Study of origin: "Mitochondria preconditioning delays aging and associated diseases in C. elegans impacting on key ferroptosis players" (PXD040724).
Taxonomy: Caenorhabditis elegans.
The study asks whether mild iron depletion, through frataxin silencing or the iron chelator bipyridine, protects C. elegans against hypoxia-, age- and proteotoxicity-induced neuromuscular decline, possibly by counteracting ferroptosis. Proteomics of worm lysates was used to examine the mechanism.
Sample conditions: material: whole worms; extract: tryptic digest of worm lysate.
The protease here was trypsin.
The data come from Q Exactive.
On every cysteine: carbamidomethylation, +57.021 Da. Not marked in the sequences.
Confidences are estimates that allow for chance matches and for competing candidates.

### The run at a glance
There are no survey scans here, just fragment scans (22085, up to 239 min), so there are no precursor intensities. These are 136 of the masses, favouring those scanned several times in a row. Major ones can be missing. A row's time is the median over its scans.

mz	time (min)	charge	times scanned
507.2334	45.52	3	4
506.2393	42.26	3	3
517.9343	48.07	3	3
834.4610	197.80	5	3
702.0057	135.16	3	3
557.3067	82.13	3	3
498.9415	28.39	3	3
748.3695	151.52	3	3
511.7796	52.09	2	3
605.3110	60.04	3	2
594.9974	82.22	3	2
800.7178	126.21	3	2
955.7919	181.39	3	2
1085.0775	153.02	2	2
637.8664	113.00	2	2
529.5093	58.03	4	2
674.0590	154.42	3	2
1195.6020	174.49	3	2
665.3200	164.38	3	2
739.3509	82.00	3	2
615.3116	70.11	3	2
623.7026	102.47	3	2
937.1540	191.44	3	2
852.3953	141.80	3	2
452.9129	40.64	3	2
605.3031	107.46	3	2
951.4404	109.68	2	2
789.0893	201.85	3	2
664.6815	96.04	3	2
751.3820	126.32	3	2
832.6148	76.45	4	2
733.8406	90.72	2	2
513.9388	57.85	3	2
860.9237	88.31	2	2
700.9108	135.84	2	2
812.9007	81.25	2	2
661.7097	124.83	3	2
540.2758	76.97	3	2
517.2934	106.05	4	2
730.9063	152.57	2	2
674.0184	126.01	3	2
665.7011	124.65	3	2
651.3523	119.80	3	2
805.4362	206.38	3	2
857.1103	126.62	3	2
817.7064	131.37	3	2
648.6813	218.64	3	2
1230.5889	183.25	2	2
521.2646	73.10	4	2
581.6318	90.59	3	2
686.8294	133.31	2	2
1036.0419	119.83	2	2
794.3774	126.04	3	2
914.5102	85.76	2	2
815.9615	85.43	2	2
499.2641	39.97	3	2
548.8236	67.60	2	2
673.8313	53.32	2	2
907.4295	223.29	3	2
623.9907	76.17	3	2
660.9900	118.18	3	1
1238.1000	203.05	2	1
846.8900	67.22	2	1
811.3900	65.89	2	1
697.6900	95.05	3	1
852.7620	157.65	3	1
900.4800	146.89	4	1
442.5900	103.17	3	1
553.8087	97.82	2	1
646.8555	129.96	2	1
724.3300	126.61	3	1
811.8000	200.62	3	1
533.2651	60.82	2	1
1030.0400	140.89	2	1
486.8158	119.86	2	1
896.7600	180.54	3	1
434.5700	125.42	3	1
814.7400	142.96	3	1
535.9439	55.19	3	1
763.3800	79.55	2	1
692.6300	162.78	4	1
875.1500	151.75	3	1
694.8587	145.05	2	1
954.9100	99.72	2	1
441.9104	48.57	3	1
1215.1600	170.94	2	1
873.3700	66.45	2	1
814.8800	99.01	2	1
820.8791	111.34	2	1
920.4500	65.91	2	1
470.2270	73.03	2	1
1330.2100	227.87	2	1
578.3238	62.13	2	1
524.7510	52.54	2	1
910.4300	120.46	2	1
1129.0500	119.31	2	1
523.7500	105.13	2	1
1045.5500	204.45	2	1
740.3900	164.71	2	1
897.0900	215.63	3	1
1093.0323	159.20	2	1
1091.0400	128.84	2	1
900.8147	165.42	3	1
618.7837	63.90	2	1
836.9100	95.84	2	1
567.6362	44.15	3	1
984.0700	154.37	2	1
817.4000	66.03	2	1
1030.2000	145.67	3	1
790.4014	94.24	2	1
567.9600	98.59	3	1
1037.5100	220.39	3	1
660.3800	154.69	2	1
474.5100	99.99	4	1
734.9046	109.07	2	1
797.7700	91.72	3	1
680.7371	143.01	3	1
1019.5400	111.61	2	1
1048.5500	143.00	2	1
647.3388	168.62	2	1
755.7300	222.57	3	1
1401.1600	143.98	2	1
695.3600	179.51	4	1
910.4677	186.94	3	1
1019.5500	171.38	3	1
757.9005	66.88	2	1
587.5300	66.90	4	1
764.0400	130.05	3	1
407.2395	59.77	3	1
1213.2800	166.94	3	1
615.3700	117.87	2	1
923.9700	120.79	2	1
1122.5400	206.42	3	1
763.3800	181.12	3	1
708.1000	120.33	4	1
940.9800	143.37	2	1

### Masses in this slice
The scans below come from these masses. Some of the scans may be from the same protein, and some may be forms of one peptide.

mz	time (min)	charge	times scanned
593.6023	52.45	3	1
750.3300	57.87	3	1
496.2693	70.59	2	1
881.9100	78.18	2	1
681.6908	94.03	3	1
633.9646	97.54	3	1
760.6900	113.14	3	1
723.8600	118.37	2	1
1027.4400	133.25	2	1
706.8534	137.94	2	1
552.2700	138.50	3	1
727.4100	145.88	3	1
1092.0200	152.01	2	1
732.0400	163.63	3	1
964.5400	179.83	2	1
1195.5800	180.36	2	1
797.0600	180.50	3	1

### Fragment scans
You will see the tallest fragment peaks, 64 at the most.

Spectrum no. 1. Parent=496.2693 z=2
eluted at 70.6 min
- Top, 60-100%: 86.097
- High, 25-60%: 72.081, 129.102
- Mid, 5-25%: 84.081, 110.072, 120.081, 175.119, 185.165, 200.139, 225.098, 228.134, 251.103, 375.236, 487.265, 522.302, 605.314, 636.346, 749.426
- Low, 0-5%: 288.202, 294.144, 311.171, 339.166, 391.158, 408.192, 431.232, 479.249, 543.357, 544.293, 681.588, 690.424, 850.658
Possible sequences:
1) QNLNFSIR - high
Source protein: Geranylgeranyl transferase type-2 subunit alpha (CELE_M57.2, Q9TYY0)
What each peak is: immonium L/I at 86.097, prec-18^2+ at 487.265, immonium F at 120.081, y1 at 175.119, y4 at 522.302, y5 at 636.346, y3 at 375.236, b2-18 at 225.098, y6 at 749.426, NL internal at 228.134, NL-28 internal at 200.139, y2 at 288.202, b3-17 at 339.166

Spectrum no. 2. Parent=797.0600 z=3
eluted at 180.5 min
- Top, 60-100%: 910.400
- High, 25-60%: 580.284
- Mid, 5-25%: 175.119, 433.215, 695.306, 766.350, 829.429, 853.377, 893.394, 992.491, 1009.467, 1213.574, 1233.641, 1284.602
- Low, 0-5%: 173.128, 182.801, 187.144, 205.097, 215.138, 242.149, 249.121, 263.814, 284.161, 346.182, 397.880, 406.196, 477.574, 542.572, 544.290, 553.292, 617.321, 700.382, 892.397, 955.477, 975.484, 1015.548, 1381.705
Possible sequences:
1) LTSLEGVEYLAGFVGSADFSGNR - high
Source protein: Geranylgeranyl transferase type-2 subunit alpha (CELE_M57.2, Q9TYY0)
What each peak is: y9 at 910.400, y5 at 580.284, y10 at 1009.467, y6 at 695.306, y8 at 853.377, y7 at 766.350, b9 at 992.491, y4 at 433.215, b12 at 1233.641, y12 at 1213.574, y13 at 1284.602, b8 at 829.429, y1 at 175.119, y3 at 346.182, y9-18 at 892.397, b3-18 at 284.161, b2 at 215.138, GF internal at 205.097, b7 at 700.382, LAG internal at 242.149, a2 at 187.144, b5 at 544.290, EYL internal at 406.196

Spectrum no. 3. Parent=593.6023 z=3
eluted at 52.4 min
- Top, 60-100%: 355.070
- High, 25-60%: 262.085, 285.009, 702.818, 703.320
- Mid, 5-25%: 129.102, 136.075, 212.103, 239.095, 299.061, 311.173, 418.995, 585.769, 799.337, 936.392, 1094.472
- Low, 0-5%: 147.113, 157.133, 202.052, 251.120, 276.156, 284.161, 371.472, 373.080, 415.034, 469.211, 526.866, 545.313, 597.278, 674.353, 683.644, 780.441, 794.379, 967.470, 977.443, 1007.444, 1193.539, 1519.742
Possible sequences:
1) TCIPNVSAHEACTYR - high
Source protein: PAN domain protein (noah-2, Q9XUE5)
What each peak is: y12^2+ iso1 at 703.320, b2 at 262.085, y12^2+ at 702.818, y9 at 1094.472, immonium Y at 136.075, y6 at 799.337, PNV internal at 311.173, y7 at 936.392, y8 at 1007.444, y10 at 1193.539, y10^2+ at 597.278

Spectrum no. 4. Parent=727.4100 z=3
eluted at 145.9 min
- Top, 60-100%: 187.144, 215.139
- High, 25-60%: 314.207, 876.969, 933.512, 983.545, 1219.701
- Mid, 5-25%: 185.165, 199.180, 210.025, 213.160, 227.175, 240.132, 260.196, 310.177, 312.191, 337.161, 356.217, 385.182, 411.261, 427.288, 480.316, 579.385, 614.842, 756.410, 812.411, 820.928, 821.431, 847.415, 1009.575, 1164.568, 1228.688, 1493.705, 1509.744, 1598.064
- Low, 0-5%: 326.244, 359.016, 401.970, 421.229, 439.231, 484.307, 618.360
Possible sequences:
1) TLVLLEYQ[Deamidated]PIKSYEEIIK - low
2) TLVLLEYQPIKSYEEIIK as its M+1 isotope - low
A deamidated peptide is hard to tell from a heavier isotope of the unmodified one.
Source protein: Geranylgeranyl transferase type-2 subunit alpha (CELE_M57.2, Q9TYY0)
What each peak is (top candidate): y3^2+ at 187.144, b2 at 215.139, y16^2+ at 983.545, y10 at 1219.701, b3 at 314.207, LV-28 internal at 185.165, LL-28 internal at 199.180, LV internal at 213.160, y13-17^2+ at 812.411, y2 at 260.196, LL internal at 227.175, y12^2+ at 756.410, y13^2+ iso1 at 821.431, LLE internal at 356.217, y13^2+ at 820.928, y8 at 1009.575, b4 at 427.288, y4-18 at 484.307, LVL internal at 326.244

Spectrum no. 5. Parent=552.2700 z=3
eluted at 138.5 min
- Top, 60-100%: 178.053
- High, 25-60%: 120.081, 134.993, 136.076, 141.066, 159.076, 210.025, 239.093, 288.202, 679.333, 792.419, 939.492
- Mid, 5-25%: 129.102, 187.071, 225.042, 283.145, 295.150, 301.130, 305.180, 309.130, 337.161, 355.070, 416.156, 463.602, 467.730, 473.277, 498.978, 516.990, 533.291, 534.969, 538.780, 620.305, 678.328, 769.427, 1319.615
Possible sequences:
1) GEIDYHFIFDEIR as its M+1 isotope - high
Source protein: Putative hydroxypyruvate isomerase (C05D11.5, Q11185)
What each peak is: immonium F at 120.081, y7 at 939.492, immonium Y at 136.076, y6 at 792.419, a2 at 159.076, y2 at 288.202, y5 at 679.333, y8^2+ at 538.780, b2 at 187.071, DYH internal at 416.156, y9^2+ at 620.305, YH internal at 301.130

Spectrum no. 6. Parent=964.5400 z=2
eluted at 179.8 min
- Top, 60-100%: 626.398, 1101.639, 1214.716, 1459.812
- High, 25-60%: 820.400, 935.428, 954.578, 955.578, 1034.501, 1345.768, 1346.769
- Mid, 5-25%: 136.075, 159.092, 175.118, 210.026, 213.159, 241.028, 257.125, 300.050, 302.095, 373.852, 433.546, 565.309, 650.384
Possible sequences:
1) VAANLNMLFTNLPLLQR - fairly high
Source protein: Putative hydroxypyruvate isomerase (C05D11.5, Q11185)
What each peak is: y9 at 1101.639, y10 at 1214.716, y5 at 626.398, y12 at 1459.812, y11 iso1 at 1346.769, y11 at 1345.768, y8 iso1 at 955.578, y8 at 954.578, b6-18 at 565.309, y1 at 175.118, AAN internal at 257.125

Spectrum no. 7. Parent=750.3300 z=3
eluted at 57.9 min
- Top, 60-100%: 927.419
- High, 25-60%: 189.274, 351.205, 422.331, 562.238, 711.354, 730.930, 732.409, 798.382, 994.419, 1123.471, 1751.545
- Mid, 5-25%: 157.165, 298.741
Possible sequences:
1) YYDHTQSVEAQESYCLQK - fairly high
Source protein: PAN domain protein (noah-2, Q9XUE5)
What each peak is: y7 at 927.419, y5 at 711.354, b8 at 994.419, b9^2+ at 562.238, y6 at 798.382, b9 at 1123.471

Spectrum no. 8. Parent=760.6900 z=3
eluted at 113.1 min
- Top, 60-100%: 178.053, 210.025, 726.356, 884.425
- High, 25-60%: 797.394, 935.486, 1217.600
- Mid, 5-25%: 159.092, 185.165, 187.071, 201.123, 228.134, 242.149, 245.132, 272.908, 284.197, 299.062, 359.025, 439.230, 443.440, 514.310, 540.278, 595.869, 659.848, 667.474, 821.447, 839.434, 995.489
Possible sequences:
1) VKNAFFMDAEDQSAWTYTR - fairly high
Source protein: Geranylgeranyl transferase type-2 subunit alpha (CELE_M57.2, Q9TYY0)
What each peak is: y5 at 726.356, y7 at 884.425, y6 at 797.394, y4 at 540.278, immonium W at 159.092, y3 at 439.230

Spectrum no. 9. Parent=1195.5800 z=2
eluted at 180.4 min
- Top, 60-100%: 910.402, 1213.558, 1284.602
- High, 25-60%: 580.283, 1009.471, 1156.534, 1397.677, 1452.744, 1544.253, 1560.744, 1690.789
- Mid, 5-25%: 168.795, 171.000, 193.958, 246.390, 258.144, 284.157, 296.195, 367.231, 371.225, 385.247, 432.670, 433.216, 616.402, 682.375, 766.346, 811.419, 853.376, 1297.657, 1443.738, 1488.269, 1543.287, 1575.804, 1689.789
Possible sequences:
1) LTSLEGVEYLAGFVGSADFSGNR as its M+1 isotope - high
Source protein: Geranylgeranyl transferase type-2 subunit alpha (CELE_M57.2, Q9TYY0)
What each peak is: y12 at 1213.558, y13 at 1284.602, y9 at 910.402, y16 iso1 at 1690.789, y10 at 1009.471, y5 at 580.283, y14 at 1397.677, y15 at 1560.744, y11 at 1156.534, y16 at 1689.789, y4 at 433.216, b8-18 at 811.419, y8 at 853.376, b7-18 at 682.375, y7 at 766.346, b3-18 at 284.157

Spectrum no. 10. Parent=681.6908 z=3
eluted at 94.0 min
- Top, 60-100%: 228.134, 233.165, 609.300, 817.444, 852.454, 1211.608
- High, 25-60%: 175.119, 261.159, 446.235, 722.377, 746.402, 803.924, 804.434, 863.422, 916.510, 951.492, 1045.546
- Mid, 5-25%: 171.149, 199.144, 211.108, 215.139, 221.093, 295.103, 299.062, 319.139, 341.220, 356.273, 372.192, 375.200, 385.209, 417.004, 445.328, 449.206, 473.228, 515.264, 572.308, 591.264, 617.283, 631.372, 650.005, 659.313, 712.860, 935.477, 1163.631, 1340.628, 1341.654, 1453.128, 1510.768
Possible sequences:
1) FIVNTKEPYTGAIYAAER - high
Source protein: PAN domain protein (noah-2, Q9XUE5)
What each peak is: a2 at 233.165, y5 at 609.300, y11 at 1211.608, b2 at 261.159, y6 at 722.377, y4 at 446.235, y9 at 951.492, y1 at 175.119, y12 at 1340.628, y3 at 375.200

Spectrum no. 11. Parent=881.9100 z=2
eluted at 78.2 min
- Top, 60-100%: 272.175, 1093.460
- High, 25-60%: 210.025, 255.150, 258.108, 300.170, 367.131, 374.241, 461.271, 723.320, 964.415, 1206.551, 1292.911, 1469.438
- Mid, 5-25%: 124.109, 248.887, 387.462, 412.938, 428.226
Possible sequences:
1) WLQEIENNCDSVQK - high
Source protein: Ras-related protein Rab-35 (rab-35, Q9U2C3)
What each peak is: a2 at 272.175, y9 at 1093.460, y8 at 964.415, y12-18^2+ at 723.320, y10 at 1206.551, y4 at 461.271, b2 at 300.170, QE internal at 258.108, y3 at 374.241, b3 at 428.226

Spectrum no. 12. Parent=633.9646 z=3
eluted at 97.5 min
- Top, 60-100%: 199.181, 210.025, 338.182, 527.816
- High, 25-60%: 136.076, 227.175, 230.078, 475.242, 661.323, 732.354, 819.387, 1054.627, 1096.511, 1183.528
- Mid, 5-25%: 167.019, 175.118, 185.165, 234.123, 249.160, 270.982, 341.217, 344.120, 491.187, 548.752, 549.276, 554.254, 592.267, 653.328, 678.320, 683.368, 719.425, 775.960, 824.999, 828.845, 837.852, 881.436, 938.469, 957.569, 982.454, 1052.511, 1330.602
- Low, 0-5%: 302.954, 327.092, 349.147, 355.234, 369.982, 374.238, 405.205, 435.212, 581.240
Possible sequences:
1) LINDNFSNYSAWHYR - high
Source protein: Geranylgeranyl transferase type-2 subunit alpha (CELE_M57.2, Q9TYY0)
What each peak is: a2 at 199.181, y2 at 338.182, y9 at 1183.528, y6 at 819.387, y3 at 475.242, immonium Y at 136.076, b2 at 227.175, ND internal at 230.078, y4 at 661.323, y8 at 1096.511, y5 at 732.354, y7 at 982.454, y1 at 175.118, y13-17^2+ at 828.845, b3 at 341.217, y10 at 1330.602, NDN internal at 344.120, y9^2+ at 592.267, NDNF internal at 491.187, y8^2+ at 548.752

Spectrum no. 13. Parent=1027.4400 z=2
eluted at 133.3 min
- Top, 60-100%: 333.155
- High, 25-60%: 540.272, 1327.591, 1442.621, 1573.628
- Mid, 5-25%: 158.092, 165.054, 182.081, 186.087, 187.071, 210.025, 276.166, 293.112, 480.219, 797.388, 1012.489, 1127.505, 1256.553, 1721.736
Possible sequences:
1) NAFFMDAEDQSAWTYTR as its M+1 isotope - high
Source protein: Geranylgeranyl transferase type-2 subunit alpha (CELE_M57.2, Q9TYY0)
What each peak is: b3 at 333.155, y13 at 1573.628, y11 at 1327.591, y12 at 1442.621, y4 at 540.272, y10 at 1256.553, y6 at 797.388, y9 at 1127.505, y8 at 1012.489, DA internal at 187.071, b2 at 186.087, y2 at 276.166, b4 at 480.219, a2 at 158.092

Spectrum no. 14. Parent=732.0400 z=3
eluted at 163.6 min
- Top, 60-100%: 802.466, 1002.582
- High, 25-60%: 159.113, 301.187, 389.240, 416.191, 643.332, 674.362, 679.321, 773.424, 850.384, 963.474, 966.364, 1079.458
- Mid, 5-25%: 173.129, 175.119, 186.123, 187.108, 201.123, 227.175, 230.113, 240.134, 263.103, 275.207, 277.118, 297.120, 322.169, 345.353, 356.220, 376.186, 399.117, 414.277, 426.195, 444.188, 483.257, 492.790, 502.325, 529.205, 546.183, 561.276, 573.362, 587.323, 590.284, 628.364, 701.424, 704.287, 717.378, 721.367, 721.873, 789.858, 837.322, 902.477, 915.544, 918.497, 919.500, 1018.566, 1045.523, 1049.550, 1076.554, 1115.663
Possible sequences:
1) EKGEYDDEILSLTQAILEK - high
Source protein: Geranylgeranyl transferase type-2 subunit alpha (CELE_M57.2, Q9TYY0)
What each peak is: y7 at 802.466, y9 at 1002.582, b8 at 966.364, b9 at 1079.458, y3 at 389.240, y8 at 915.544, y5 at 573.362, y10 at 1115.663, b2-18 at 240.134, b7 at 837.322, b6-18 at 704.287, y9-18^2+ at 492.790, y6 at 701.424, y4 at 502.325, EIL internal at 356.220, b4-18 at 426.195

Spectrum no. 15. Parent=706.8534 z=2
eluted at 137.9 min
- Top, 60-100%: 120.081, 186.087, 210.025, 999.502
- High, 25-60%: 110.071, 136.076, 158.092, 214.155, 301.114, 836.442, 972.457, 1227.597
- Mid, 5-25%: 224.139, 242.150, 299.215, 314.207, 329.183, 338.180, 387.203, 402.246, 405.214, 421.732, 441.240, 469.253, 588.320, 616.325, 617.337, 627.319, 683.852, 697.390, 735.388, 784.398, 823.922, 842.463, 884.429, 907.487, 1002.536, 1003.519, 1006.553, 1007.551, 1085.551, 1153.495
Possible sequences:
1) NADIYTFWNIR - high
Source protein: Geranylgeranyl transferase type-2 subunit alpha (CELE_M57.2, Q9TYY0)
What each peak is: b2 at 186.087, immonium F at 120.081, y7 at 999.502, b3 at 301.114, immonium Y at 136.076, y6 at 836.442, a2 at 158.092, y9 at 1227.597, y4 at 588.320, y5 at 735.388, y3 at 402.246

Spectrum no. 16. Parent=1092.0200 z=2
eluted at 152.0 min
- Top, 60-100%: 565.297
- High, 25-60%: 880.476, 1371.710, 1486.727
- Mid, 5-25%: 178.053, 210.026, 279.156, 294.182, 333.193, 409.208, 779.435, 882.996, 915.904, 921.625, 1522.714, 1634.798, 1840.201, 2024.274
Possible sequences:
1) FADNTFSENYITTIGVDFK as its M+1 isotope - medium
2) FADN[Deamidated]TFSENYITTIGVDFK - very low
3) FADNTFSEN[Deamidated]YITTIGVDFK - very low
A deamidated peptide is hard to tell from a heavier isotope of the unmodified one.
Source protein: Ras-related protein Rab-35 (rab-35, Q9U2C3)
What each peak is (top candidate): y5 at 565.297, y8 at 880.476, y13 at 1486.727, y7 at 779.435, y2 at 294.182, y3 at 409.208

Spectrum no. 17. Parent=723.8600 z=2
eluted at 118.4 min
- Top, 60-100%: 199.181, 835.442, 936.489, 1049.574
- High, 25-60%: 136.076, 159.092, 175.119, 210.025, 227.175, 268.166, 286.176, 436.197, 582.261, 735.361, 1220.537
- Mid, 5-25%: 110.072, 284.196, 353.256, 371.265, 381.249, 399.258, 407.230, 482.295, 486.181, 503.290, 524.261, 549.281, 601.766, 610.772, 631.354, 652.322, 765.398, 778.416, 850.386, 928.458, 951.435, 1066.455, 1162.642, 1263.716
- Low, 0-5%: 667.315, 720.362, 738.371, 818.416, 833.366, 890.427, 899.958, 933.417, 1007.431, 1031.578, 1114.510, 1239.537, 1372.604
Possible sequences:
1) ILGPDTDWLTCR - high
Source protein: Geranylgeranyl transferase type-2 subunit alpha (CELE_M57.2, Q9TYY0)
What each peak is: a2 at 199.181, y10 at 1220.537, LGP internal at 268.166, y5 at 735.361, y3 at 436.197, y1 at 175.119, immonium W at 159.092, y9^2+ at 582.261, b2 at 227.175, y10^2+ at 610.772, b4 at 381.249, y4 at 549.281, y7 at 951.435, y6 at 850.386, a4 at 353.256, y10-18^2+ at 601.766, y8 at 1066.455, b3 at 284.196, y11^2+ at 667.315, y6-17 at 833.366, y7-18 at 933.417

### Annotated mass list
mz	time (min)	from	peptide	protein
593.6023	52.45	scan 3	TCIPNVSAHEACTYR	noah-2
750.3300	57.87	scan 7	YYDHTQSVEAQESYCLQK	noah-2
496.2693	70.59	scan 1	QNLNFSIR	Geranylgeranyl transferase type-2 subunit alpha (Q9TYY0)
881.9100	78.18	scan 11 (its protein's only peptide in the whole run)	WLQEIENNCDSVQK	rab-35 (rests on one peptide)
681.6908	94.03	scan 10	FIVNTKEPYTGAIYAAER	noah-2
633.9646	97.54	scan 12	LINDNFSNYSAWHYR	Geranylgeranyl transferase type-2 subunit alpha (Q9TYY0)
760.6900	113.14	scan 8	VKNAFFMDAEDQSAWTYTR	Geranylgeranyl transferase type-2 subunit alpha (Q9TYY0)
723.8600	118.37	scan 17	ILGPDTDWLTCR	Geranylgeranyl transferase type-2 subunit alpha (Q9TYY0)
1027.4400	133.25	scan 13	NAFFMDAEDQSAWTYTR as its M+1 isotope	Geranylgeranyl transferase type-2 subunit alpha (Q9TYY0)
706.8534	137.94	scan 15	NADIYTFWNIR	Geranylgeranyl transferase type-2 subunit alpha (Q9TYY0)
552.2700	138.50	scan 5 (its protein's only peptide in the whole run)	GEIDYHFIFDEIR as its M+1 isotope	C05D11.5 (rests on one peptide)
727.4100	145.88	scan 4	TLVLLEYQ[Deamidated]PIKSYEEIIK (uncertain)	Geranylgeranyl transferase type-2 subunit alpha (Q9TYY0)
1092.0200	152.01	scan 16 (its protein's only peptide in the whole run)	FADNTFSENYITTIGVDFK as its M+1 isotope (uncertain)	rab-35 (rests on one peptide)
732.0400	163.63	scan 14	EKGEYDDEILSLTQAILEK	Geranylgeranyl transferase type-2 subunit alpha (Q9TYY0)
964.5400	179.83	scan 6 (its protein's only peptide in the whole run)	VAANLNMLFTNLPLLQR	C05D11.5 (rests on one peptide)
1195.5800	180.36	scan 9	LTSLEGVEYLAGFVGSADFSGNR as its M+1 isotope	Geranylgeranyl transferase type-2 subunit alpha (Q9TYY0)
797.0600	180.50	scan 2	LTSLEGVEYLAGFVGSADFSGNR	Geranylgeranyl transferase type-2 subunit alpha (Q9TYY0)

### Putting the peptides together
- Scans 1, 2, 4, 8, 9, 12, 13, 14, 15 and 17: 9 peptides of Geranylgeranyl transferase type-2 subunit alpha (CELE_M57.2, Q9TYY0). These scans cover residues 40-69, 186-200, 230-248, 398-415, 439-446, 452-463 and 467-489 of its 580 residues.
- Scans 3, 7 and 10: 3 peptides of PAN domain protein (noah-2, Q9XUE5). These scans cover residues 111-125, 230-247 and 399-416 of its 741 residues.
- Scans 5 and 6: 2 peptides of Putative hydroxypyruvate isomerase (C05D11.5, Q11185). These scans cover residues 7-23 and 221-233 of its 262 residues.
- Scans 11 and 16: 2 peptides of Ras-related protein Rab-35 (rab-35, Q9U2C3). These scans cover residues 30-48 and 104-117 of its 209 residues.